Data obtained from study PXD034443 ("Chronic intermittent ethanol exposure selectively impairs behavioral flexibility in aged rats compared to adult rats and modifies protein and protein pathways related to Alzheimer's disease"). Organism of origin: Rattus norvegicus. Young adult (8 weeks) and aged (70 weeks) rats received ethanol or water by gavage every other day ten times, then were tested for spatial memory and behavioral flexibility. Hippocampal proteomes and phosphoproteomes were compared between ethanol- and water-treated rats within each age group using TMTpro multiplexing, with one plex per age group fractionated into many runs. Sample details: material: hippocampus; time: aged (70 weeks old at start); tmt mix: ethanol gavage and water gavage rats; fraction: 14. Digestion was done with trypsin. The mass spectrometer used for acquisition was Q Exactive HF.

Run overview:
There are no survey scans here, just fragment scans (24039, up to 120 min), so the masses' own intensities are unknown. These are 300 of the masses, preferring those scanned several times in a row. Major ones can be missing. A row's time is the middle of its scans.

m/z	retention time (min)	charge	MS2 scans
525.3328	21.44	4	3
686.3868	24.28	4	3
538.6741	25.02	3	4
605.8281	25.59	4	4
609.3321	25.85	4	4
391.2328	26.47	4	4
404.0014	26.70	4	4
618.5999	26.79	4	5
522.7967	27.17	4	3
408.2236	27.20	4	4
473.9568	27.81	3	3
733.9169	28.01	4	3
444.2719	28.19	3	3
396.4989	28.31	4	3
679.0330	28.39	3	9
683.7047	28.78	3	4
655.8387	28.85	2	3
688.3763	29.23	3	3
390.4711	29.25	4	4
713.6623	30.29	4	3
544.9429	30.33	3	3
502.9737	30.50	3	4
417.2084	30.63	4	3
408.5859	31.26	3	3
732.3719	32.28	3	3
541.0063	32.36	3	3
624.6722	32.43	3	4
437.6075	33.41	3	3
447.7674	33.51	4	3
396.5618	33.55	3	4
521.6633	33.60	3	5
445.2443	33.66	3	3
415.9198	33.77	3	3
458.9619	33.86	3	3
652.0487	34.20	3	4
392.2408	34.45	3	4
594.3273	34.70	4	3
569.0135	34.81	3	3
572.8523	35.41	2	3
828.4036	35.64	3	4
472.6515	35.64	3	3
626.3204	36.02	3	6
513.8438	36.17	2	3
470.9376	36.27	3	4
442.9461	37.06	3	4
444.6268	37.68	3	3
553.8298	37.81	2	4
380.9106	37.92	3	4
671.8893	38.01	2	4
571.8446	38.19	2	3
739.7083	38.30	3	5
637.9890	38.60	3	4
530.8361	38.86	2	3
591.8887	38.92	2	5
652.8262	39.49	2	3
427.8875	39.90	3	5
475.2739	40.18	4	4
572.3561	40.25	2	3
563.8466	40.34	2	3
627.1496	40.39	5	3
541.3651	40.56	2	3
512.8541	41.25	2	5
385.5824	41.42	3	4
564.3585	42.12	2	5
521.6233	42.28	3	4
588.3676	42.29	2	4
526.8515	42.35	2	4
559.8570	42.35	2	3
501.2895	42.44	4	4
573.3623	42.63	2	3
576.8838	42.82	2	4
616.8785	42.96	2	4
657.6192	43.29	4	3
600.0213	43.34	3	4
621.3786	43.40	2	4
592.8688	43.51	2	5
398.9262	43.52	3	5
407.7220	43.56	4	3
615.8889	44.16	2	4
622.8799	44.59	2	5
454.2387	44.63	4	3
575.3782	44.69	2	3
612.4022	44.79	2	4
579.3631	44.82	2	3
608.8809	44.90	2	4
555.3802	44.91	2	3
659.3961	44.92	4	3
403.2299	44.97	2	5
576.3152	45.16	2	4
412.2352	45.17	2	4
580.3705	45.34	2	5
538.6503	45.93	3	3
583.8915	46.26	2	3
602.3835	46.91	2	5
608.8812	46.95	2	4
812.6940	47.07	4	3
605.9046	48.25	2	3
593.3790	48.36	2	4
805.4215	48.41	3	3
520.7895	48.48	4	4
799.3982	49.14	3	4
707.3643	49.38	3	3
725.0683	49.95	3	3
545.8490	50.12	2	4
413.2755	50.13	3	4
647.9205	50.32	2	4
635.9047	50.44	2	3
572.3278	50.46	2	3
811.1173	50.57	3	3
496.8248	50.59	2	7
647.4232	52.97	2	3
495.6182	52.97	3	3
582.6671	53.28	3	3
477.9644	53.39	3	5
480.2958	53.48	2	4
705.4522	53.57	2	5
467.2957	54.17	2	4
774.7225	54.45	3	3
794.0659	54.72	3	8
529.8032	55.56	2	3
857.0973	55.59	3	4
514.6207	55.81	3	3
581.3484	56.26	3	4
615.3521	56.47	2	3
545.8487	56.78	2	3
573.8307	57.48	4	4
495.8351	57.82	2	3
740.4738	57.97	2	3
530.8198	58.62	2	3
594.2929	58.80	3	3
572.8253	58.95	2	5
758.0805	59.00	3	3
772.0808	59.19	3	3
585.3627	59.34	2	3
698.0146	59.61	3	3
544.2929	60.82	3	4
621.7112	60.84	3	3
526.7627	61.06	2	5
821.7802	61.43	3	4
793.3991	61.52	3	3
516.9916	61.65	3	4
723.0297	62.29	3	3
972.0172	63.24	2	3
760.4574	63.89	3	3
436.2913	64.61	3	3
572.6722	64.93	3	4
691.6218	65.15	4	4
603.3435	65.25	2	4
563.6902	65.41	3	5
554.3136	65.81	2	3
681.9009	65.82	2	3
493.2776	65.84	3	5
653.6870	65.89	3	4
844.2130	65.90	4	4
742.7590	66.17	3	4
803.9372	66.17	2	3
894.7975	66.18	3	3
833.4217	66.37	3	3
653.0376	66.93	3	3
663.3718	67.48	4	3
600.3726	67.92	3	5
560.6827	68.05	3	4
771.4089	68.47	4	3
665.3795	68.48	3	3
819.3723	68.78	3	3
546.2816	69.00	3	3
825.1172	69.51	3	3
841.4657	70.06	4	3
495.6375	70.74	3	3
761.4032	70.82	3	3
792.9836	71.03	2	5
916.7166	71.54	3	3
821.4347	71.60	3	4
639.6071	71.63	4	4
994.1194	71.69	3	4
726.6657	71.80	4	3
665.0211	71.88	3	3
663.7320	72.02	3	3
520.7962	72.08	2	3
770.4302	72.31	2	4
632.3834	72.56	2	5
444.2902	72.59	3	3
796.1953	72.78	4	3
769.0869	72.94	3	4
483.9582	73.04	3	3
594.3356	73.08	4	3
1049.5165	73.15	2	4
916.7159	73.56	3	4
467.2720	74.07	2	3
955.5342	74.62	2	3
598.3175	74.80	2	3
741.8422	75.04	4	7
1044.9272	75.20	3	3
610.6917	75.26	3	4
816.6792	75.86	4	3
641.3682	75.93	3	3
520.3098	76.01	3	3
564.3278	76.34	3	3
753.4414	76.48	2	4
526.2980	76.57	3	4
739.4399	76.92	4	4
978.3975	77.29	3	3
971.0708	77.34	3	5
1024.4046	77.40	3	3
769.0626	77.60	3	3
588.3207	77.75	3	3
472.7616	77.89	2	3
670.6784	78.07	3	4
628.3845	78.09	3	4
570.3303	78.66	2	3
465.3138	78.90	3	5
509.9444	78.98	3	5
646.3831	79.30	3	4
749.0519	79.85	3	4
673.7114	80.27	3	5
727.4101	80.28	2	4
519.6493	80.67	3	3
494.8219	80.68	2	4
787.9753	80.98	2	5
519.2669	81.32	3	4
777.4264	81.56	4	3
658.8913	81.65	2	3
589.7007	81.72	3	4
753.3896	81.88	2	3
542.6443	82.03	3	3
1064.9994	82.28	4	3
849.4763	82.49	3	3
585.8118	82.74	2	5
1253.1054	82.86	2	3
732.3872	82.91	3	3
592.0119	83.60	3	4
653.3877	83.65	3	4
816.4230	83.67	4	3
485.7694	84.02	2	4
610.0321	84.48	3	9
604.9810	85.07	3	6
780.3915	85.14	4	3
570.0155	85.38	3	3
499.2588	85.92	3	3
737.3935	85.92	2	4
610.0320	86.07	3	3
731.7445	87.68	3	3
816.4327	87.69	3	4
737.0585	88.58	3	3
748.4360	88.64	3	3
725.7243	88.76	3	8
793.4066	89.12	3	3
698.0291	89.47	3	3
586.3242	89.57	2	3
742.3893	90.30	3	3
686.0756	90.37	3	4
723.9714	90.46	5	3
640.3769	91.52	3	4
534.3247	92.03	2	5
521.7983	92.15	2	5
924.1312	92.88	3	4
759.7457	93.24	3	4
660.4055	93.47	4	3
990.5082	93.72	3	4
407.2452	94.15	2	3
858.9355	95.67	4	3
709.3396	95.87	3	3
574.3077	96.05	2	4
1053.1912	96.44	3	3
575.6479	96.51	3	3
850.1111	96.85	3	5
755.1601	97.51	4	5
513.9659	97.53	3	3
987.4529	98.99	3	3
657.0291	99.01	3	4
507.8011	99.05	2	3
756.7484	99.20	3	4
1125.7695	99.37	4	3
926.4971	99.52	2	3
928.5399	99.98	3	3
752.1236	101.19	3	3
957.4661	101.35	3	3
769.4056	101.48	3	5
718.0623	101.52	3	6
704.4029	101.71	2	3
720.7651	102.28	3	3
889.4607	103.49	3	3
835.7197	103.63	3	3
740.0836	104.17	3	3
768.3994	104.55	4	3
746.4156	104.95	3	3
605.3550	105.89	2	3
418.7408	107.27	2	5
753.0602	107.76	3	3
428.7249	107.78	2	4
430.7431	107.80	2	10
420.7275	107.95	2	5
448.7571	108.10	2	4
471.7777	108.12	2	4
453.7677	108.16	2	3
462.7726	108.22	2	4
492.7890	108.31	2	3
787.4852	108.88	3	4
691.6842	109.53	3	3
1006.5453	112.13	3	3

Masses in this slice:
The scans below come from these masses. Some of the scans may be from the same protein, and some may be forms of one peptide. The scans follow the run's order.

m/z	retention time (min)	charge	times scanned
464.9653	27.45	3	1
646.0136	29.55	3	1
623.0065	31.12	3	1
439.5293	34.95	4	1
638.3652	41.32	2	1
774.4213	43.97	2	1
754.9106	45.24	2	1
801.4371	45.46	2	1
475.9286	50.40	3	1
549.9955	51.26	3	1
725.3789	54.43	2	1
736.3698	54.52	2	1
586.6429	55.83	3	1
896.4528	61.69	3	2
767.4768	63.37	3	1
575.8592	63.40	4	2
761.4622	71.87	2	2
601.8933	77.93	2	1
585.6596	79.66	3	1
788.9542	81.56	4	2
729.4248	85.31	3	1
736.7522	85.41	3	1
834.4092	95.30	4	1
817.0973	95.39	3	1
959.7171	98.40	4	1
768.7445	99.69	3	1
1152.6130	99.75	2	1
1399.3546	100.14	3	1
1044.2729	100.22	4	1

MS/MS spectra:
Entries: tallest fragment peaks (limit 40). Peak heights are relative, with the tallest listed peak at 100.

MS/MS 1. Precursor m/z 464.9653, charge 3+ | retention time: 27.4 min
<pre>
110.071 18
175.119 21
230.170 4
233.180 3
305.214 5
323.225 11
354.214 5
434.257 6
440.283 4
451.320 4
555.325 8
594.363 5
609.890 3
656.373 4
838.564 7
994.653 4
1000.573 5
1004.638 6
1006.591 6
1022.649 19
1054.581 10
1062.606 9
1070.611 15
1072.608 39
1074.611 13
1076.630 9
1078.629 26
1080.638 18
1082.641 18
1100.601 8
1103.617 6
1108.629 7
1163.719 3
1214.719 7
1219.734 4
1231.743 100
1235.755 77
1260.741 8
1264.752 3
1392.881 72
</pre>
Rank 1: [TMTpro]-K[TMTpro]TPSPVR
How sure: moderate
Source protein: Kinesin-like protein KIF1A (Kif1a, F1M4A4), if the peptide is right
Fragment assignments: 175.119 [y1+], 305.214 [whole tag], 354.214 [y3-NH3+], 555.325 [y5+], 609.890 [b6++], 656.373 [y6+], 838.564 [b2+], 994.653 [a4+], 1004.638 [b4-H2O+], 1022.649 [b4+], 1392.881 [p+]

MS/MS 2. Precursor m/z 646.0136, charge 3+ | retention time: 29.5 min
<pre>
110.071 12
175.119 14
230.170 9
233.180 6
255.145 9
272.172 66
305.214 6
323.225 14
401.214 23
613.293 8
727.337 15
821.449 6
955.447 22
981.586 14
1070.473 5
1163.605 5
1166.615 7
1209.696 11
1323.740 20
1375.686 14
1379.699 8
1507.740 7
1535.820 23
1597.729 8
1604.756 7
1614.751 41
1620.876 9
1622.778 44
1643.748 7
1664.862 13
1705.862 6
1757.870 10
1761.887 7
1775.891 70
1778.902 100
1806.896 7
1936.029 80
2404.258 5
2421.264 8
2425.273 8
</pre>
Rank 1: [TMTpro]-EK[TMTpro]DVENPDEPR
How sure: very high
Source protein: Rab3 GTPase-activating protein non-catalytic subunit (Rab3gap2, Q5U1Z0)
Fragment assignments: 175.119 [y1+], 255.145 [y2-NH3+], 272.172 [y2+], 305.214 [whole tag], 401.214 [y3+], 613.293 [y5+], 727.337 [y6+], 955.447 [y8+], 981.586 [b3+], 1070.473 [y9+], 1209.696 [b5+], 1323.740 [b6+], 1535.820 [b8+], 1664.862 [b9+], 1936.029 [p+]

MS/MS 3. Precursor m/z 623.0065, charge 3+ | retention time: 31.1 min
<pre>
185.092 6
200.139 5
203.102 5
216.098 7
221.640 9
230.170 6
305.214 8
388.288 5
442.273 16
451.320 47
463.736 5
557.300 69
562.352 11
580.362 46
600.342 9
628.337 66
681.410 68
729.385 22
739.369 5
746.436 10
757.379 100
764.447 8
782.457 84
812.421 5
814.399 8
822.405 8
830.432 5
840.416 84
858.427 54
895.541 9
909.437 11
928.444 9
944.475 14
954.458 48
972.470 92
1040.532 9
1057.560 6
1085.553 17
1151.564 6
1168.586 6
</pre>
Rank 1: [TMTpro]-HDAETNITTEK[TMTpro]
How sure: very high
Source protein: Kinesin-like protein KIF1A (Kif1a, F1M4A4)
Fragment assignments: 185.092 [internal-TT-H2O], 203.102 [internal-TT], 216.098 [internal-TN], 221.640 [b1++], 305.214 [whole tag], 442.273 [b1+], 451.320 [y1+], 557.300 [b2+], 562.352 [y2-H2O+], 580.362 [y2+], 600.342 [a3+], 628.337 [b3+], 681.410 [y3+], 729.385 [a4+], 739.369 [b4-H2O+], 757.379 [b4+], 764.447 [y4-H2O+], 782.457 [y4+], 830.432 [a5+], 840.416 [b5-H2O+], 858.427 [b5+], 895.541 [y5+], 944.475 [a6+], 954.458 [b6-H2O+], 972.470 [b6+], 1057.560 [a7+], 1085.553 [b7+], 1168.586 [b8-H2O+]

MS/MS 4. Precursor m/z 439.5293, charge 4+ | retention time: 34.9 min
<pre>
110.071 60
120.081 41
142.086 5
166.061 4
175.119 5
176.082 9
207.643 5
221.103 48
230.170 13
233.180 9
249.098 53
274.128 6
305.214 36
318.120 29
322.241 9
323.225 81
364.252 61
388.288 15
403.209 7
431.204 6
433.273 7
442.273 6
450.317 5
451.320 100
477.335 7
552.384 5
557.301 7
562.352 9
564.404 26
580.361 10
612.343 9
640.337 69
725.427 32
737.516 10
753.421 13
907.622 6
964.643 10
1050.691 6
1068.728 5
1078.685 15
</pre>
Rank 1: [TMTpro]-K[TMTpro]LGGNPEK[TMTpro]
How sure: very high
Source protein: Cytoplasmic aconitate hydratase (Aco1, Q63270)
Fragment assignments: 305.214 [whole tag], 451.320 [y1+], 562.352 [y2-H2O+], 580.361 [y2+], 737.516 [b1+], 907.622 [b3+], 964.643 [b4+], 1050.691 [a5+], 1078.685 [b5+]

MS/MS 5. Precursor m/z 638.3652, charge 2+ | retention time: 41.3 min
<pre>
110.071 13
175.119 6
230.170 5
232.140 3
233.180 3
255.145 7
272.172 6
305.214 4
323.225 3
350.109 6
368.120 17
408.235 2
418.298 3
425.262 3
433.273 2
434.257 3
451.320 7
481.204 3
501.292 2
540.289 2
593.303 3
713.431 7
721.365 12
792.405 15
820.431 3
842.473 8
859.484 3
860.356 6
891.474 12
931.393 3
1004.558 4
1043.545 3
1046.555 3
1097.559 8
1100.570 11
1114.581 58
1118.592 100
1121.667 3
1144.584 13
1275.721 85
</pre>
Rank 1: [TMTpro]-EESAAVLPR
How sure: very high
Source protein: Receptor-type tyrosine-protein phosphatase-like N (Ptprn, Q63259)
Fragment assignments: 175.119 [y1+], 255.145 [y2-NH3+], 272.172 [y2+], 305.214 [whole tag], 434.257 [b1+], 713.431 [y7+], 721.365 [b4+], 792.405 [b5+], 842.473 [y8+], 891.474 [b6+], 1004.558 [b7+], 1275.721 [p+]

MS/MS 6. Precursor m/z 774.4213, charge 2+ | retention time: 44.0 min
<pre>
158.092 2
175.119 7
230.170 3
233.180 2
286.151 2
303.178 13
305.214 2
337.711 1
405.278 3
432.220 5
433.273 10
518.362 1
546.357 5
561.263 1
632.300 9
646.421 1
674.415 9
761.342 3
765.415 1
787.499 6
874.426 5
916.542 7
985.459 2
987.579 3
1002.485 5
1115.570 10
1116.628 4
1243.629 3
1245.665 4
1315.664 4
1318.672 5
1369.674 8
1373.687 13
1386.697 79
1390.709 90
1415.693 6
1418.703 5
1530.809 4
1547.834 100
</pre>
Rank 1: [TMTpro]-QLQLEAEEQR
How sure: very high
Source protein: Leucine rich repeat containing 47 (Lrrc47, F1LT49)
Fragment assignments: 158.092 [y1-NH3+], 175.119 [y1+], 286.151 [y2-NH3+], 303.178 [y2+], 305.214 [whole tag], 405.278 [a1+], 432.220 [y3+], 433.273 [b1+], 518.362 [a2+], 546.357 [b2+], 561.263 [y4+], 632.300 [y5+], 646.421 [a3+], 674.415 [b3+], 761.342 [y6+], 765.415 [p-H2O++], 787.499 [b4+], 874.426 [y7+], 916.542 [b5+], 985.459 [y8-NH3+], 987.579 [b6+], 1002.485 [y8+], 1115.570 [y9+], 1116.628 [b7+], 1245.665 [b8+], 1547.834 [p+]

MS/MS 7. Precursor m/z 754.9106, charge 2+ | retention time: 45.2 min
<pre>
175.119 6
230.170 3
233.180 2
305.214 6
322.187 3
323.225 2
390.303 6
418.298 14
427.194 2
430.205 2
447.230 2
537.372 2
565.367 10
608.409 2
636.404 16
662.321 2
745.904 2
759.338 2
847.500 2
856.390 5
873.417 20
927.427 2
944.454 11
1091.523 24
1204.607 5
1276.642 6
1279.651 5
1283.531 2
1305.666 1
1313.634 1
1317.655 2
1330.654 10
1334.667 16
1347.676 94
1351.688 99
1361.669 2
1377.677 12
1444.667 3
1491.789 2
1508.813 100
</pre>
Rank 1: [TMTpro]-LFAPNSQSGQR
How sure: very high
Source protein: Inositol polyphosphate 5-phosphatase OCRL (Ocrl, D3ZGS3)
Fragment assignments: 175.119 [y1+], 305.214 [whole tag], 390.303 [a1+], 418.298 [b1+], 427.194 [internal-PNSQ], 430.205 [y4-NH3+], 447.230 [y4+], 537.372 [a2+], 565.367 [b2+], 608.409 [a3+], 636.404 [b3+], 662.321 [y6+], 745.904 [p-H2O++], 759.338 [y7-NH3+], 847.500 [b5+], 856.390 [y8-NH3+], 873.417 [y8+], 927.427 [y9-NH3+], 944.454 [y9+], 1091.523 [y10+], 1508.813 [p+]

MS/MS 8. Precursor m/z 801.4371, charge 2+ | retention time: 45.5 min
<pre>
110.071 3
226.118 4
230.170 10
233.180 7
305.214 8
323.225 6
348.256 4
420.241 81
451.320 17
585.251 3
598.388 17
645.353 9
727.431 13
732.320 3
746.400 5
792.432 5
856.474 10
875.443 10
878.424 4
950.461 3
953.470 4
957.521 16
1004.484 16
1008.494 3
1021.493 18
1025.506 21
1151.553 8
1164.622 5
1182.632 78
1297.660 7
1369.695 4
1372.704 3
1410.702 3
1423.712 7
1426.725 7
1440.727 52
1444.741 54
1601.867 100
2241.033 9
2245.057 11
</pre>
Rank 1: [TMTpro]-DPQTEEFK[TMTpro]
How sure: very high
Source protein: 17S U2 SnRNP complex component HTATSF1 (Htatsf1, A6KSQ2)
Fragment assignments: 226.118 [internal-PQ], 305.214 [whole tag], 420.241 [b1+], 451.320 [y1+], 585.251 [internal-PQTEE], 598.388 [y2+], 645.353 [b3+], 727.431 [y3+], 732.320 [internal-PQTEEF], 746.400 [b4+], 792.432 [p-H2O++], 856.474 [y4+], 875.443 [b5+], 957.521 [y5+], 1004.484 [b6+], 1151.553 [b7+], 1164.622 [y7-H2O+], 1182.632 [y7+], 1601.867 [p+]

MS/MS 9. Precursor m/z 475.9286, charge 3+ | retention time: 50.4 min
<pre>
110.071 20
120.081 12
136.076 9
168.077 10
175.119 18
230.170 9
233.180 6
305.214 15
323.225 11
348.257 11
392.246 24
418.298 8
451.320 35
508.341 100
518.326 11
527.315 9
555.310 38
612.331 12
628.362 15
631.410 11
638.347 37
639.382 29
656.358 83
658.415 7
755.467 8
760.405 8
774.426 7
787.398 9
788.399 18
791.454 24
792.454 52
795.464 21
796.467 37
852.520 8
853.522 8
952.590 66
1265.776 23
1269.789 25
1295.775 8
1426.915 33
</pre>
Rank 1: [TMTpro]-SYTMMGK[TMTpro]
How sure: very high
Source protein: Kinesin-like protein KIF1A (Kif1a, F1M4A4) (or a close relative)
Fragment assignments: 136.076 [imm. Y], 305.214 [whole tag], 392.246 [b1+], 451.320 [y1+], 508.341 [y2+], 527.315 [a2+], 555.310 [b2+], 628.362 [a3+], 638.347 [b3-H2O+], 639.382 [y3+], 656.358 [b3+], 787.398 [b4+]

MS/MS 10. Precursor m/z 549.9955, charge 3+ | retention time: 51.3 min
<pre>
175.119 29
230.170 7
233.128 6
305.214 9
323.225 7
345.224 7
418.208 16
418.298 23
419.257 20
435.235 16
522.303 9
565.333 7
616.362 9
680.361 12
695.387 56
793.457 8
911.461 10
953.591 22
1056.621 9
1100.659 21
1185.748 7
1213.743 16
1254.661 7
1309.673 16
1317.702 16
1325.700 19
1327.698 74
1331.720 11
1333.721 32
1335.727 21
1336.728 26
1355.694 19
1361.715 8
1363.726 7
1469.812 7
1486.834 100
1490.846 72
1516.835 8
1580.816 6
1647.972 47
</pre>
Rank 1: [TMTpro]-K[TMTpro]TDFIPYR
How sure: very high
Source protein: Kinesin-like protein KIF1A (Kif1a, F1M4A4) (or a close relative)
Fragment assignments: 175.119 [y1+], 305.214 [whole tag], 418.208 [y3-NH3+], 435.235 [y3+], 695.387 [y5+], 911.461 [y7+], 953.591 [b3+], 1100.659 [b4+], 1185.748 [a5+], 1213.743 [b5+], 1647.972 [p+]

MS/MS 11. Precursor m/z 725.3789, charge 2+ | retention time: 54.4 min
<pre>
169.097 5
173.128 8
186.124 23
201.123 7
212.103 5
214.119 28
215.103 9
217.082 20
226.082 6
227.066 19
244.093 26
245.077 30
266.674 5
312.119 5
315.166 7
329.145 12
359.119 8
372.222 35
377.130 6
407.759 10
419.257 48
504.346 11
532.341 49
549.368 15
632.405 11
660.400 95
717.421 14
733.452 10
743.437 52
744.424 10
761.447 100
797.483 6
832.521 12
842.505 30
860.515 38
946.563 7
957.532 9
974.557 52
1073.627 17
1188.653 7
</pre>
Rank 1: [TMTpro]-NLQTVNVDEN
How sure: very high
Source protein: Large ribosomal subunit protein eL31 (Rpl31, P62902)
Fragment assignments: 173.128 [internal-TV-CO], 186.124 [internal-VN-CO], 201.123 [internal-TV], 214.119 [internal-VN], 215.103 [internal-VD], 244.093 [y2-H2O+], 245.077 [y2-NH3+], 315.166 [internal-TVN], 329.145 [internal-NVD], 359.119 [y3-H2O+], 377.130 [y3+], 419.257 [b1+], 504.346 [a2+], 532.341 [b2+], 632.405 [a3+], 660.400 [b3+], 733.452 [a4+], 743.437 [b4-H2O+], 744.424 [b4-NH3+], 761.447 [b4+], 832.521 [a5+], 842.505 [b5-H2O+], 860.515 [b5+], 946.563 [a6+], 957.532 [b6-NH3+], 974.557 [b6+], 1073.627 [b7+], 1188.653 [b8+]

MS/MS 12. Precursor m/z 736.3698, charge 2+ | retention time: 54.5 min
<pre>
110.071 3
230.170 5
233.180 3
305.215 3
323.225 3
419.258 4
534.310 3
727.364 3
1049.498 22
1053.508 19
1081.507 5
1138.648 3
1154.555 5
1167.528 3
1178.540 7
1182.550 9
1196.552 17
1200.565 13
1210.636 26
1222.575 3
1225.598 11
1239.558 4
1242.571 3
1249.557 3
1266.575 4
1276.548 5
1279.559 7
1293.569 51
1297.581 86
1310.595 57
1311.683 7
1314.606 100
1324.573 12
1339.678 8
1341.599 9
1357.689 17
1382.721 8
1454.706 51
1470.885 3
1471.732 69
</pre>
Rank 1: unidentified

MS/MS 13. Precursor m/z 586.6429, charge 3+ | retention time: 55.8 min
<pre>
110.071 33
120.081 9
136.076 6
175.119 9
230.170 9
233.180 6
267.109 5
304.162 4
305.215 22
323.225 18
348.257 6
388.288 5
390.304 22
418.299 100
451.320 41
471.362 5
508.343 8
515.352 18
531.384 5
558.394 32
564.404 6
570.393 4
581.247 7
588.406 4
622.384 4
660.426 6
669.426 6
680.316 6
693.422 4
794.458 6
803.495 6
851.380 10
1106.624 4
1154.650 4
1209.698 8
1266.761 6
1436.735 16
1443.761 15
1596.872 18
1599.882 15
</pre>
Rank 1: HEWQVNGLDDIK[TMTpro]
How sure: very high
Source protein: Cofilin 2, muscle (Predicted), isoform CRA_b (Cfl2, A6HBL2)
Fragment assignments: 110.071 [imm. H], 267.109 [b2+], 305.215 [whole tag], 451.320 [y1+], 564.404 [y2+], 581.247 [b4+], 680.316 [b5+], 794.458 [y4+], 851.380 [b7+]

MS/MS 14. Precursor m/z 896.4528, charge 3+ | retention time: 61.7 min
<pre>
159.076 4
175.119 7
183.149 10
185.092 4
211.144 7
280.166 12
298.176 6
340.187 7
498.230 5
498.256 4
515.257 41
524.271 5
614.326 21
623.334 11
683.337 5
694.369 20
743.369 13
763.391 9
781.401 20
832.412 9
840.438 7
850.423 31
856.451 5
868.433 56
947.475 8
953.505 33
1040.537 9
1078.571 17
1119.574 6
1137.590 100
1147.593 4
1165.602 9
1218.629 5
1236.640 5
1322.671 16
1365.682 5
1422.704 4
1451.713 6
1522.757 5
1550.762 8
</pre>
Rank 1: [TMTpro]-SSSGASSPLSAEGQPSPLEVPNER
How sure: very high
Source protein: Kinesin-like protein KIF1A (Kif1a, F1M4A4)
Fragment assignments: 159.076 [internal-AS], 175.119 [y1+], 183.149 [internal-PL-CO], 185.092 [internal-SP], 211.144 [internal-PL], 280.166 [internal-SPL-H2O], 298.176 [internal-SPL], 340.187 [internal-PLE], 498.230 [y4-NH3+], 498.256 [internal-PLSAE], 515.257 [y4+], 524.271 [internal-PSPLE], 614.326 [y5+], 623.334 [b4+], 694.369 [b5+], 743.369 [y6+], 763.391 [b6-H2O+], 781.401 [b6+], 840.438 [a7+], 850.423 [b7-H2O+], 856.451 [y7+], 868.433 [b7+], 947.475 [b8-H2O+], 953.505 [y8+], 1040.537 [y9+], 1078.571 [b9+], 1119.574 [y10-H2O+], 1137.590 [y10+], 1147.593 [b10-H2O+], 1165.602 [b10+], 1218.629 [b11-H2O+], 1236.640 [b11+], 1322.671 [y12+], 1365.682 [b12+], 1422.704 [b13+], 1451.713 [y13+], 1522.757 [y14+], 1550.762 [b14+]

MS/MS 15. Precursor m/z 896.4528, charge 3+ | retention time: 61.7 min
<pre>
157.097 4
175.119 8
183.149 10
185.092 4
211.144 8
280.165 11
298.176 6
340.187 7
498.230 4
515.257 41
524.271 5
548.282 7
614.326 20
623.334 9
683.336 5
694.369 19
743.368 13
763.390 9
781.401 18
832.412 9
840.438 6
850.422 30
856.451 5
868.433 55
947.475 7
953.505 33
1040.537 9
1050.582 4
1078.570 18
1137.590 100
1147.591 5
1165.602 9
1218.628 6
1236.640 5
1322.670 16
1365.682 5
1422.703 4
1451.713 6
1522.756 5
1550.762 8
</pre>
The same precursor as scan 14 and at about the same time. The peaks in common include scan 14's y6+, y7+, y8+, y9+, y10+, y12+, y13+ and y14+.
Rank 1: [TMTpro]-SSSGASSPLSAEGQPSPLEVPNER
How sure: very high
Source protein: Kinesin-like protein KIF1A (Kif1a, F1M4A4)
Fragment assignments: 157.097 [internal-SP-CO], 175.119 [y1+], 183.149 [internal-PL-CO], 185.092 [internal-SP], 211.144 [internal-PL], 280.165 [internal-SPL-H2O], 298.176 [internal-SPL], 340.187 [internal-PLE], 498.230 [y4-NH3+], 515.257 [y4+], 524.271 [internal-PSPLE], 614.326 [y5+], 623.334 [b4+], 694.369 [b5+], 743.368 [y6+], 763.390 [b6-H2O+], 781.401 [b6+], 840.438 [a7+], 850.422 [b7-H2O+], 856.451 [y7+], 868.433 [b7+], 947.475 [b8-H2O+], 953.505 [y8+], 1040.537 [y9+], 1050.582 [a9+], 1078.570 [b9+], 1137.590 [y10+], 1147.591 [b10-H2O+], 1165.602 [b10+], 1218.628 [b11-H2O+], 1236.640 [b11+], 1322.670 [y12+], 1365.682 [b12+], 1422.703 [b13+], 1451.713 [y13+], 1522.756 [y14+], 1550.762 [b14+]

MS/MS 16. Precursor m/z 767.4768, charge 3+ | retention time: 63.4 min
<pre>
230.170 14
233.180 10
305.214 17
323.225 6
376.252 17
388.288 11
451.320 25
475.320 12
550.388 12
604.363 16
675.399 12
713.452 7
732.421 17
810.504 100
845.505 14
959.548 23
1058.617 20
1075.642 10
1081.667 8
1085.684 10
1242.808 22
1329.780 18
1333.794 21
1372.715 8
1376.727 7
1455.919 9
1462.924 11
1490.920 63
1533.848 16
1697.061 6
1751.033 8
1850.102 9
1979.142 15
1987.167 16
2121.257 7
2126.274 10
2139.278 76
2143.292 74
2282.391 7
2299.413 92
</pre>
Rank 1: [TMTpro]-AVEAGLNVK[TMTpro]PYVK[TMTpro]
How sure: very high
Source protein: Cytoplasmic aconitate hydratase (Aco1, Q63270)
Fragment assignments: 305.214 [whole tag], 376.252 [b1+], 451.320 [y1+], 475.320 [b2+], 550.388 [y2+], 604.363 [b3+], 675.399 [b4+], 713.452 [y3+], 732.421 [b5+], 810.504 [y4+], 845.505 [b6+], 959.548 [b7+], 1058.617 [b8+], 1242.808 [y5+], 1455.919 [y7+], 1462.924 [a9+], 1490.920 [b9+], 1697.061 [y10+], 1751.033 [b11+], 1850.102 [b12+]

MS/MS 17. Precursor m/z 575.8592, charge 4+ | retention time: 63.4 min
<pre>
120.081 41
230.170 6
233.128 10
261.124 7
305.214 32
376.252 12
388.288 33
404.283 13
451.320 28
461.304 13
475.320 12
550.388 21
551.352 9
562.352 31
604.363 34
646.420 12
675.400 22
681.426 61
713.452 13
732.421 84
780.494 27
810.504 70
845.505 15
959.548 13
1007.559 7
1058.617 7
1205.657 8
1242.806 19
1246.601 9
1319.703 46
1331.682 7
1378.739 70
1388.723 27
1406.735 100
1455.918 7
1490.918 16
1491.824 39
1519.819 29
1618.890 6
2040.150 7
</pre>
The same neutral mass as scan 16, at another charge and at about the same time. Shared peaks include scan 16's b8+, b9+, y1+, y2+, y3+, y4+, y5+ and y7+.
Rank 1: [TMTpro]-AVEAGLNVK[TMTpro]PYVK[TMTpro]
How sure: very high
Source protein: Cytoplasmic aconitate hydratase (Aco1, Q63270)
Fragment assignments: 305.214 [whole tag], 376.252 [b1+], 451.320 [y1+], 475.320 [b2+], 550.388 [y2+], 604.363 [b3+], 646.420 [internal-NVK[TMTpro]], 675.400 [b4+], 713.452 [y3+], 732.421 [b5+], 810.504 [y4+], 845.505 [b6+], 959.548 [b7+], 1058.617 [b8+], 1242.806 [y5+], 1455.918 [y7+], 1490.918 [b9+]

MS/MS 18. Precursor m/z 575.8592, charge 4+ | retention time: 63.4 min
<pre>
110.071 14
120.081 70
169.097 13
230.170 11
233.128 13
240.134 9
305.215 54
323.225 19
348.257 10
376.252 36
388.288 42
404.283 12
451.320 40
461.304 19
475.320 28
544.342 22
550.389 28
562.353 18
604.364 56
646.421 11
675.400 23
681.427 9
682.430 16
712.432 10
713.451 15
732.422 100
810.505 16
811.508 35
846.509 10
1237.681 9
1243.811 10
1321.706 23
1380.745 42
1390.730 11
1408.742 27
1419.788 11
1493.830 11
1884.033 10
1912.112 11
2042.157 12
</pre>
Same precursor as scan 17 and at about the same time. The peaks in common include scan 17's b2+, b3+, b4+, b5+, y1+, y2+, y3+ and y4+.
Rank 1: [TMTpro]-AVEAGLNVK[TMTpro]PYVK[TMTpro]
How sure: very high
Source protein: Cytoplasmic aconitate hydratase (Aco1, Q63270)
Fragment assignments: 305.215 [whole tag], 348.257 [a1+], 376.252 [b1+], 451.320 [y1+], 475.320 [b2+], 550.389 [y2+], 604.364 [b3+], 646.421 [internal-NVK[TMTpro]], 675.400 [b4+], 713.451 [y3+], 732.422 [b5+], 810.505 [y4+]

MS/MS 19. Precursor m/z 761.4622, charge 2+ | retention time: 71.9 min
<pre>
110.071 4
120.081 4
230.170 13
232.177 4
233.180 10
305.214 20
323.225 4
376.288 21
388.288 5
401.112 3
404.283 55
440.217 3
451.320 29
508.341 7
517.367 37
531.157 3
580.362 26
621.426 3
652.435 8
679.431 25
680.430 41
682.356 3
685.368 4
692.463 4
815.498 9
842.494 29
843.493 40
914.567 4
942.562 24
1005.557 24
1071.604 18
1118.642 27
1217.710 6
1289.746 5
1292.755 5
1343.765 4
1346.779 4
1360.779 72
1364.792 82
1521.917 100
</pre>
Rank 1: [TMTpro]-VLYYVEK[TMTpro]
How sure: very high
Source protein: Immunoglobulin-like domain containing receptor 2 (Ildr2, D3ZGJ1)
Fragment assignments: 305.214 [whole tag], 376.288 [a1+], 404.283 [b1+], 440.217 [internal-LYY], 451.320 [y1+], 517.367 [b2+], 580.362 [y2+], 652.435 [a3+], 679.431 [y3+], 680.430 [b3+], 815.498 [a4+], 842.494 [y4+], 843.493 [b4+], 914.567 [a5+], 942.562 [b5+], 1005.557 [y5+], 1071.604 [b6+], 1118.642 [y6+], 1521.917 [p+]

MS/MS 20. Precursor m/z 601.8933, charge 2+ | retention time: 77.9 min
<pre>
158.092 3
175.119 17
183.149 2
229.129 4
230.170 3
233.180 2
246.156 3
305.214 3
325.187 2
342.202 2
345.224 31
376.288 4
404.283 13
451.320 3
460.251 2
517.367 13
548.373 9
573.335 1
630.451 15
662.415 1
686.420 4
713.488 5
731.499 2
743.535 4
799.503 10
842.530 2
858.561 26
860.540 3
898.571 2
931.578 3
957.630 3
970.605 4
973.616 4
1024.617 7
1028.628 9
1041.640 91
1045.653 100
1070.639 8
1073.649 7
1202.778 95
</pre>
Rank 1: [TMTpro]-VILLDVAR
How sure: very high
Source protein: Rab3 GTPase-activating protein non-catalytic subunit (Rab3gap2, Q5U1Z0)
Fragment assignments: 158.092 [y1-NH3+], 175.119 [y1+], 229.129 [y2-NH3+], 246.156 [y2+], 305.214 [whole tag], 342.202 [internal-LLD], 345.224 [y3+], 376.288 [a1+], 404.283 [b1+], 460.251 [y4+], 517.367 [b2+], 573.335 [y5+], 630.451 [b3+], 686.420 [y6+], 743.535 [b4+], 799.503 [y7+], 858.561 [b5+], 957.630 [b6+], 1202.778 [p+]

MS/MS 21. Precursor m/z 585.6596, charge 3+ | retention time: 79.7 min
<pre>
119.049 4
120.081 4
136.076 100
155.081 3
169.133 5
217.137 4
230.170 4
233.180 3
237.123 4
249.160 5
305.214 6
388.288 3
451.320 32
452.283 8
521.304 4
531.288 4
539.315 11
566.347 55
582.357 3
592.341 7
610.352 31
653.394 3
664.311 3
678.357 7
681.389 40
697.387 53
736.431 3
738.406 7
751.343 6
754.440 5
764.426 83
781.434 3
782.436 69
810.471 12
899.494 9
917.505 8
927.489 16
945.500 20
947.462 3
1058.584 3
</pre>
Rank 1: [TMTpro]-FSAATYLMDK[TMTpro]
How sure: very high
Source protein: Rab3 GTPase-activating protein non-catalytic subunit (Rab3gap2, Q5U1Z0)
Fragment assignments: 120.081 [imm. F], 136.076 [imm. Y], 305.214 [whole tag], 451.320 [y1+], 452.283 [b1+], 521.304 [b2-H2O+], 539.315 [b2+], 566.347 [y2+], 582.357 [a3+], 592.341 [b3-H2O+], 610.352 [b3+], 653.394 [a4+], 681.389 [b4+], 697.387 [y3+], 754.440 [a5+], 764.426 [b5-H2O+], 782.436 [b5+], 810.471 [y4+], 917.505 [a6+], 927.489 [b6-H2O+], 945.500 [b6+], 1058.584 [b7+]

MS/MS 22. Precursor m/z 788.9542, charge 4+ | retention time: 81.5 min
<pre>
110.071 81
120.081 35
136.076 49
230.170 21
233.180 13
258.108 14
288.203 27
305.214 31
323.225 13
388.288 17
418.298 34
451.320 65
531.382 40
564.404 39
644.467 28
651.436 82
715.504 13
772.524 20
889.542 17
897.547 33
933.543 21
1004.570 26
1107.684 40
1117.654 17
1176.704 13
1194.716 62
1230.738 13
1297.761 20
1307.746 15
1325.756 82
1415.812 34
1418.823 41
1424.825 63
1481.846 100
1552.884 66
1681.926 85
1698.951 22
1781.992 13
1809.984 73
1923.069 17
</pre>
Rank 1: [TMTpro]-C[Carbamidomethyl]K[TMTpro]PISMVGAEQLLLDTHSLK[TMTpro]
How sure: very high
Source protein: Vacuolar protein sorting-associated protein 53 homolog (Vps53, A6HGU5)
Fragment assignments: 110.071 [imm. H], 258.108 [internal-EQ], 305.214 [whole tag], 451.320 [y1+], 564.404 [y2+], 651.436 [y3+], 889.542 [y5+], 897.547 [b2+], 1004.570 [y6+], 1107.684 [b4+], 1117.654 [y7+], 1176.704 [b5-H2O+], 1194.716 [b5+], 1230.738 [y8+], 1297.761 [a6+], 1307.746 [b6-H2O+], 1325.756 [b6+], 1424.825 [b7+], 1481.846 [b8+], 1552.884 [b9+], 1681.926 [b10+], 1781.992 [a11+], 1809.984 [b11+], 1923.069 [b12+]

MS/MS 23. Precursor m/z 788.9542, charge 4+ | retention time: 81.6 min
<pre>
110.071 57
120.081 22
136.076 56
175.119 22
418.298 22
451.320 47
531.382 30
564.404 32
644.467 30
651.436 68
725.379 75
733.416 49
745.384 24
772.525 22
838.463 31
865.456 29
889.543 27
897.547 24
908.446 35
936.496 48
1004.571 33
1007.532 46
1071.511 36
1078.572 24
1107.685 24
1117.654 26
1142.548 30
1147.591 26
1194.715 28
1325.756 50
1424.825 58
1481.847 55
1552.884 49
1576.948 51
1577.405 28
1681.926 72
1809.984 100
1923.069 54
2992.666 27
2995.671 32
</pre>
The same precursor as scan 22 and at about the same time. Recurring here: scan 22's b11+, b12+, y1+, y2+, y3+, y5+, y6+ and y7+.
Rank 1: [TMTpro]-C[Carbamidomethyl]K[TMTpro]PISMVGAEQLLLDTHSLK[TMTpro]
How sure: very high
Source protein: Vacuolar protein sorting-associated protein 53 homolog (Vps53, A6HGU5)
Fragment assignments: 110.071 [imm. H], 451.320 [y1+], 564.404 [y2+], 651.436 [y3+], 889.543 [y5+], 897.547 [b2+], 1004.571 [y6+], 1107.685 [b4+], 1117.654 [y7+], 1194.715 [b5+], 1325.756 [b6+], 1424.825 [b7+], 1481.847 [b8+], 1552.884 [b9+], 1681.926 [b10+], 1809.984 [b11+], 1923.069 [b12+]
Likely co-fragmented peptide: [TMTpro]-EYQLNDSAAYYLNDLDR (3+), giving 175.119 [y1+], 725.379 [b3+], 745.384 [y6+], 838.463 [b4+], 908.446 [y7+], 1071.511 [y8+], 1142.548 [y9+]

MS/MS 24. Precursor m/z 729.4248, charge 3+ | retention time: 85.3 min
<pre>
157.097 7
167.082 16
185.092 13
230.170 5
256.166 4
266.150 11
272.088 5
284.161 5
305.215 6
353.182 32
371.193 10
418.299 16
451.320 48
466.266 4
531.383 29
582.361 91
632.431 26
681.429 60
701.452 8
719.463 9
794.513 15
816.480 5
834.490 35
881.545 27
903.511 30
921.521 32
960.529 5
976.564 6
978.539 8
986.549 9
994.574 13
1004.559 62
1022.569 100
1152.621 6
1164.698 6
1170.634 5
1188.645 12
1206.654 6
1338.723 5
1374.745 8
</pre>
Rank 1: [TMTpro]-LITSDSTPSVSLVMK[TMTpro]
How sure: very high
Source protein: Inactive phospholipase C-like protein 1 (Plcl1, Q62688)
Fragment assignments: 157.097 [internal-PS-CO], 167.082 [internal-PS-H2O], 185.092 [internal-PS], 266.150 [internal-PSV-H2O], 284.161 [internal-PSV], 305.215 [whole tag], 371.193 [internal-PSVS], 418.299 [b1+], 451.320 [y1+], 531.383 [b2+], 582.361 [y2+], 632.431 [b3+], 681.429 [y3+], 701.452 [b4-H2O+], 719.463 [b4+], 794.513 [y4+], 816.480 [b5-H2O+], 834.490 [b5+], 881.545 [y5+], 903.511 [b6-H2O+], 921.521 [b6+], 994.574 [a7+], 1004.559 [b7-H2O+], 1022.569 [b7+], 1164.698 [y8+], 1188.645 [b9-H2O+], 1206.654 [b9+], 1374.745 [b11-H2O+]

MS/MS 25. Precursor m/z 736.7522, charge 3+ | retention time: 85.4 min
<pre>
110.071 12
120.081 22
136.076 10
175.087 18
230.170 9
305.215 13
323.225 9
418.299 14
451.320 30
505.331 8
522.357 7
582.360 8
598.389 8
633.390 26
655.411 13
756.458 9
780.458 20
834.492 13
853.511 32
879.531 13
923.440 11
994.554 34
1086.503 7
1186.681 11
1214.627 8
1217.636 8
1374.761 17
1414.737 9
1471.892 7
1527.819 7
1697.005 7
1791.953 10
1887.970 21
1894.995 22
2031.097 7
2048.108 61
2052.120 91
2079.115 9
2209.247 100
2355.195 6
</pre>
Rank 1: no reliable match

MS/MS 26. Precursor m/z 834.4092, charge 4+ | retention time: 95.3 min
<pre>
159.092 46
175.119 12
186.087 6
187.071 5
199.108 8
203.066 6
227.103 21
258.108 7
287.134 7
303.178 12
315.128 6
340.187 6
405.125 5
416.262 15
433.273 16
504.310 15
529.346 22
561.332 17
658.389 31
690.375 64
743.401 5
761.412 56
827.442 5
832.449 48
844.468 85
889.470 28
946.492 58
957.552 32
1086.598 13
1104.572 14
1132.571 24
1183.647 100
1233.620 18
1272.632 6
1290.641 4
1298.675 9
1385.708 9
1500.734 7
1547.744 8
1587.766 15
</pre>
Rank 1: [TMTpro]-QAGEAAGGWTGQESLSDSDPEIWELLQR
How sure: very high
Source protein: Serine hydroxymethyltransferase (Shmt2, A6HQW0)
Fragment assignments: 159.092 [imm. W], 175.119 [y1+], 186.087 [internal-GQ], 187.071 [internal-GE], 199.108 [internal-PE-CO], 203.066 [internal-SD], 227.103 [internal-PE], 258.108 [internal-QE], 287.134 [internal-TGQ], 303.178 [y2+], 315.128 [internal-GQE], 340.187 [internal-PEI], 405.125 [internal-SDSD], 416.262 [y3+], 433.273 [b1+], 504.310 [b2+], 529.346 [y4+], 561.332 [b3+], 658.389 [y5+], 690.375 [b4+], 743.401 [b5-H2O+], 761.412 [b5+], 827.442 [y6-NH3+], 832.449 [b6+], 844.468 [y6+], 889.470 [b7+], 946.492 [b8+], 957.552 [y7+], 1086.598 [y8+], 1104.572 [a9+], 1132.571 [b9+], 1183.647 [y9+], 1233.620 [b10+], 1272.632 [b11-H2O+], 1290.641 [b11+], 1298.675 [y10+], 1385.708 [y11+], 1500.734 [y12+], 1547.744 [b13+], 1587.766 [y13+]

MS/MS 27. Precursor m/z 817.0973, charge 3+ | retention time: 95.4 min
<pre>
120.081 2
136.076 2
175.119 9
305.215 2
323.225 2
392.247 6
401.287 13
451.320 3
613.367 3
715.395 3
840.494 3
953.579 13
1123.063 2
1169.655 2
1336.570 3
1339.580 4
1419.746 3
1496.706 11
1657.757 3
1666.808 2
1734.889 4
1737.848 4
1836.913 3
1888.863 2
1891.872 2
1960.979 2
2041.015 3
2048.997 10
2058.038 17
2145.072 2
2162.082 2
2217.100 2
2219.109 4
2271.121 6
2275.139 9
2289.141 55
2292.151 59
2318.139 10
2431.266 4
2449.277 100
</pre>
Rank 1: [TMTpro]-SPPEVSEVETDLGAVPDLLR, carrying a sodium ion in place of a proton (+21.982 Da) at an undetermined site
How sure: high
Source protein: Rab3 GTPase-activating protein non-catalytic subunit (Rab3gap2, Q5U1Z0)
Fragment assignments: 175.119 [y1+], 305.215 [whole tag], 392.247 [b1+], 401.287 [y3+], 613.367 [y5+], 715.395 [b4+], 840.494 [y8+], 953.579 [y9+], 1169.655 [y11+], 1496.706 [b11+], 1666.808 [b13+], 1734.889 [y16+], 1737.848 [b14+], 1836.913 [b15+], 1960.979 [y18+], 2041.015 [y19-NH3+], 2048.997 [b17+], 2058.038 [y19+], 2162.082 [b18+], 2449.277 [p+]

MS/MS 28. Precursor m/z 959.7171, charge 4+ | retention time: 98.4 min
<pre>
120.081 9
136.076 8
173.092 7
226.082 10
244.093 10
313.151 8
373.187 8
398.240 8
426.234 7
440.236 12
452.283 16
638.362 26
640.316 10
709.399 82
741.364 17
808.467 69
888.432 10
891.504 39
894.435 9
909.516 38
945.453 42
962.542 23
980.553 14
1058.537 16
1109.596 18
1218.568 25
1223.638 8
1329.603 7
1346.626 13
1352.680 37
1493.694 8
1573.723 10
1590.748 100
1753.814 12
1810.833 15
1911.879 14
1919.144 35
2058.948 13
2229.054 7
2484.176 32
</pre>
Rank 1: [TMTpro]-FWAVTAENEPSAGLFTGYPFQC[Carbamidomethyl]LGFTAEHQR
How sure: very high
Source protein: Glucosylceramidase (Gba1, B2RYC9)
Fragment assignments: 120.081 [imm. F], 136.076 [imm. Y], 173.092 [internal-TA], 226.082 [internal-EN-H2O], 244.093 [internal-EN], 313.151 [internal-PSAG], 373.187 [internal-PFQ], 426.234 [internal-PSAGL], 440.236 [y3+], 452.283 [b1+], 638.362 [b2+], 640.316 [y5+], 709.399 [b3+], 741.364 [y6+], 808.467 [b4+], 888.432 [y7+], 891.504 [b5-H2O+], 909.516 [b5+], 945.453 [y8+], 962.542 [b6-H2O+], 980.553 [b6+], 1058.537 [y9+], 1109.596 [b7+], 1218.568 [y10+], 1223.638 [b8+], 1329.603 [y11-NH3+], 1346.626 [y11+], 1352.680 [b9+], 1493.694 [y12+], 1573.723 [y13-NH3+], 1590.748 [y13+], 1753.814 [y14+], 1810.833 [y15+], 1911.879 [y16+], 2058.948 [y17+], 2229.054 [y19+], 2484.176 [y22+]

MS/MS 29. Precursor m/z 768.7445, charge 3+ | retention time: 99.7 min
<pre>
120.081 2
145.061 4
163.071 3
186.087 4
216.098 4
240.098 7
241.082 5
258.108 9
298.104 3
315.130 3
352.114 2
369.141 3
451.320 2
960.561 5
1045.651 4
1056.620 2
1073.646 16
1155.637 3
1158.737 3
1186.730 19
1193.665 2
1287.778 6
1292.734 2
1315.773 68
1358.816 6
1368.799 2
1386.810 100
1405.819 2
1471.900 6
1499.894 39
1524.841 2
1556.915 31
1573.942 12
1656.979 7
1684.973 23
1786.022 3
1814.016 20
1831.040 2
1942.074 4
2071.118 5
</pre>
Rank 1: [TMTpro]-RTPMGLLLEALGQEQEAGS
How sure: very high
Source protein: PRA1 family protein (Praf2, A0A0G2JTX2)
Fragment assignments: 145.061 [y2-H2O+], 163.071 [y2+], 186.087 [internal-GQ], 216.098 [y3-H2O+], 240.098 [internal-QE-H2O], 258.108 [internal-QE], 315.130 [internal-GQE], 960.561 [b6+], 1045.651 [a7+], 1056.620 [b7-NH3+], 1073.646 [b7+], 1158.737 [a8+], 1186.730 [b8+], 1287.778 [a9+], 1315.773 [b9+], 1358.816 [a10+], 1368.799 [b10-H2O+], 1386.810 [b10+], 1471.900 [a11+], 1499.894 [b11+], 1556.915 [b12+], 1656.979 [a13+], 1684.973 [b13+], 1786.022 [a14+], 1814.016 [b14+], 1942.074 [b15+], 2071.118 [b16+]

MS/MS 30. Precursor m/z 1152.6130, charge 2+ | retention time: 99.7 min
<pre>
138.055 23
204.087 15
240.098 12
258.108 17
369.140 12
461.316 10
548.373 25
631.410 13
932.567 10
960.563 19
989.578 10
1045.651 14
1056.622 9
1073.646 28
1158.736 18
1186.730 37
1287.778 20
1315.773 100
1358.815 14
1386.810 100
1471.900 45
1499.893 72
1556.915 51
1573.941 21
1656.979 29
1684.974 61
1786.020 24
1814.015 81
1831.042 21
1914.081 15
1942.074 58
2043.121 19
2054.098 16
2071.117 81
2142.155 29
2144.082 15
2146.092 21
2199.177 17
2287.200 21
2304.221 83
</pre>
The same neutral mass as scan 29, at another charge and at about the same time. Shared peaks include scan 29's b9+, b10+, b11+, b12+, b13+, b14+, b15+ and b16+.
Rank 1: [TMTpro]-RTPMGLLLEALGQEQEAGS
How sure: very high
Source protein: PRA1 family protein (Praf2, A0A0G2JTX2)
Fragment assignments: 240.098 [internal-QE-H2O], 258.108 [internal-QE], 461.316 [b1+], 932.567 [a6+], 960.563 [b6+], 1045.651 [a7+], 1056.622 [b7-NH3+], 1073.646 [b7+], 1158.736 [a8+], 1186.730 [b8+], 1287.778 [a9+], 1315.773 [b9+], 1358.815 [a10+], 1386.810 [b10+], 1471.900 [a11+], 1499.893 [b11+], 1556.915 [b12+], 1656.979 [a13+], 1684.974 [b13+], 1786.020 [a14+], 1814.015 [b14+], 1914.081 [a15+], 1942.074 [b15+], 2043.121 [a16+], 2054.098 [b16-NH3+], 2071.117 [b16+], 2142.155 [b17+], 2199.177 [b18+], 2304.221 [p+]

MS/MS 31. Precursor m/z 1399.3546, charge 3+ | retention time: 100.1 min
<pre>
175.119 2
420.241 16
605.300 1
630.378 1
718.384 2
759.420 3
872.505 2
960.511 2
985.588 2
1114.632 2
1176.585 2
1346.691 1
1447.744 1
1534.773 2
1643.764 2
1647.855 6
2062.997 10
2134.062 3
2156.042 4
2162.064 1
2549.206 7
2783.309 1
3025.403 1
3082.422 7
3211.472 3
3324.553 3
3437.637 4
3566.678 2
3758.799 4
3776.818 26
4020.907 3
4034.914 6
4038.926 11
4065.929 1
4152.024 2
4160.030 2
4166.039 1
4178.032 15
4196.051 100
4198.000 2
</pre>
Rank 1: [TMTpro]-DPLELLEGGGQGAGGAQADVGSQDLSTGLSELEINTSQR with a sodium ion in place of a proton (+21.982 Da) (unlocalised)
How sure: high
Source protein: Protein phosphatase 1F (Ppm1f, Q9WVR7)
Fragment assignments: 175.119 [y1+], 420.241 [b1+], 605.300 [y5+], 630.378 [b3+], 718.384 [y6+], 759.420 [b4+], 872.505 [b5+], 960.511 [y8+], 985.588 [b6+], 1114.632 [b7+], 1176.585 [y10+], 1346.691 [y12+], 1447.744 [y13+], 1534.773 [y14+], 1647.855 [y15+], 2062.997 [b19+], 2134.062 [y20+], 2162.064 [b20+], 2549.206 [b24+], 2783.309 [y28+], 3025.403 [y31+], 3082.422 [y32+], 3211.472 [y33+], 3324.553 [y34+], 3437.637 [y35+], 3566.678 [y36+], 3758.799 [y38-H2O+], 3776.818 [y38+], 4196.051 [p+]

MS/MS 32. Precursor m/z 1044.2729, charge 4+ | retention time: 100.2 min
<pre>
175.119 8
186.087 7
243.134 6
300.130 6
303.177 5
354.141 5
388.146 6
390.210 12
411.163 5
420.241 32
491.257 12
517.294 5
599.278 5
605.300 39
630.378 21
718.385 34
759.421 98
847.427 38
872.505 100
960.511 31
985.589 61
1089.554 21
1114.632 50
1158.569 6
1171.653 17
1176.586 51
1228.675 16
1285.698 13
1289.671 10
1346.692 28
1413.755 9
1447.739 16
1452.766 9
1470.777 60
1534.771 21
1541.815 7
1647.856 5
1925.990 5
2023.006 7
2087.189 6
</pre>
Against scan 31, the neutral mass is about 21.98 Da lighter. Shared peaks include that scan's y5+, y6+, y8+, y10+, y12+, y13+, y14+ and y15+.
Rank 1: [TMTpro]-DPLELLEGGGQGAGGAQADVGSQDLSTGLSELEINTSQR
How sure: very high
Source protein: Protein phosphatase 1F (Ppm1f, Q9WVR7)
Fragment assignments: 175.119 [y1+], 186.087 [internal-GQ], 243.134 [internal-LE], 300.130 [internal-GGGQ], 303.177 [y2+], 388.146 [internal-GSQD], 390.210 [y3+], 420.241 [b1+], 491.257 [y4+], 517.294 [b2+], 605.300 [y5+], 630.378 [b3+], 718.385 [y6+], 759.421 [b4+], 847.427 [y7+], 872.505 [b5+], 960.511 [y8+], 985.589 [b6+], 1089.554 [y9+], 1114.632 [b7+], 1158.569 [y10-H2O+], 1171.653 [b8+], 1176.586 [y10+], 1228.675 [b9+], 1285.698 [b10+], 1289.671 [y11+], 1346.692 [y12+], 1413.755 [b11+], 1447.739 [y13+], 1452.766 [b12-H2O+], 1470.777 [b12+], 1534.771 [y14+], 1541.815 [b13+], 1647.856 [y15+], 1925.990 [b18+], 2023.006 [b19-H2O+]

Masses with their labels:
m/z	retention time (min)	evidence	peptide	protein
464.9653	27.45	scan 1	[TMTpro]-K[TMTpro]TPSPVR (uncertain)	Kif1a, if the peptide is right
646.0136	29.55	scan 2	[TMTpro]-EK[TMTpro]DVENPDEPR	Rab3gap2
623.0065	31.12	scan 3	[TMTpro]-HDAETNITTEK[TMTpro]	Kif1a
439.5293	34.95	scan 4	[TMTpro]-K[TMTpro]LGGNPEK[TMTpro]	Aco1
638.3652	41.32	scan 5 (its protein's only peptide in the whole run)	[TMTpro]-EESAAVLPR	Ptprn (rests on one peptide)
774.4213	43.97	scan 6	[TMTpro]-QLQLEAEEQR	Lrrc47
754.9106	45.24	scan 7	[TMTpro]-LFAPNSQSGQR	Ocrl
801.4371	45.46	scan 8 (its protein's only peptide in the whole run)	[TMTpro]-DPQTEEFK[TMTpro]	Htatsf1 (rests on one peptide)
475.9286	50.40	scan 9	[TMTpro]-SYTMMGK[TMTpro]	Kif1a (or a close relative)
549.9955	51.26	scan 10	[TMTpro]-K[TMTpro]TDFIPYR	Kif1a (or a close relative)
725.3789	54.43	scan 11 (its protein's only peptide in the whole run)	[TMTpro]-NLQTVNVDEN	Rpl31 (rests on one peptide)
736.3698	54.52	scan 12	unknown	-
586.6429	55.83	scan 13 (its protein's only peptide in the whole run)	HEWQVNGLDDIK[TMTpro]	Cfl2 (rests on one peptide)
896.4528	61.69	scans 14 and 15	[TMTpro]-SSSGASSPLSAEGQPSPLEVPNER	Kif1a
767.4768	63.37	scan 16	[TMTpro]-AVEAGLNVK[TMTpro]PYVK[TMTpro]	Aco1
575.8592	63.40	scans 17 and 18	[TMTpro]-AVEAGLNVK[TMTpro]PYVK[TMTpro]	Aco1
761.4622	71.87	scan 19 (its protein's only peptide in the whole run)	[TMTpro]-VLYYVEK[TMTpro]	Ildr2 (rests on one peptide)
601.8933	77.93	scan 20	[TMTpro]-VILLDVAR	Rab3gap2
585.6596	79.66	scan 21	[TMTpro]-FSAATYLMDK[TMTpro]	Rab3gap2
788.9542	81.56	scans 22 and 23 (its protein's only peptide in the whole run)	[TMTpro]-C[Carbamidomethyl]K[TMTpro]PISMVGAEQLLLDTHSLK[TMTpro]	Vps53 (rests on one peptide)
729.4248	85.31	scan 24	[TMTpro]-LITSDSTPSVSLVMK[TMTpro]	Plcl1
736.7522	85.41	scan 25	unknown	-
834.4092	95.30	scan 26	[TMTpro]-QAGEAAGGWTGQESLSDSDPEIWELLQR	Shmt2
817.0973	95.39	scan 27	[TMTpro]-SPPEVSEVETDLGAVPDLLR + a sodium ion in place of a proton (+21.982 Da) (site open)	Rab3gap2
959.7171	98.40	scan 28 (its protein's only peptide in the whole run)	[TMTpro]-FWAVTAENEPSAGLFTGYPFQC[Carbamidomethyl]LGFTAEHQR	Gba1 (rests on one peptide)
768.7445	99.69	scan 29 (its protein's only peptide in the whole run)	[TMTpro]-RTPMGLLLEALGQEQEAGS	Praf2 (rests on one peptide)
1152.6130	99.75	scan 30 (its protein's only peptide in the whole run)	[TMTpro]-RTPMGLLLEALGQEQEAGS	Praf2 (rests on one peptide)
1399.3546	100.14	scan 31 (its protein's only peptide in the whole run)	[TMTpro]-DPLELLEGGGQGAGGAQADVGSQDLSTGLSELEINTSQR, carrying a sodium ion in place of a proton (+21.982 Da) at an undetermined site	Ppm1f (rests on one peptide)
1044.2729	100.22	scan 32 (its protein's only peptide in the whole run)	[TMTpro]-DPLELLEGGGQGAGGAQADVGSQDLSTGLSELEINTSQR	Ppm1f (rests on one peptide)

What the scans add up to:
- Scans 2, 20, 21 and 27: 4 peptides of Rab3 GTPase-activating protein non-catalytic subunit (Rab3gap2, Q5U1Z0). These scans cover residues 406-413, 960-970, 976-995 and 1064-1073 of its 1386 residues.
- Scans 3, 9, 10, 14 and 15: 4 peptides of Kinesin-like protein KIF1A (Kif1a, F1M4A4). These scans cover residues 104-110, 230-240, 300-307 and 1441-1464 of its 1707 residues. 2 of the peptides could also come from a close relative. Scan 1 may belong here too.
- Scans 4, 16, 17 and 18: 2 peptides of Cytoplasmic aconitate hydratase (Aco1, Q63270). These scans cover residues 106-113 and 456-468 of its 889 residues.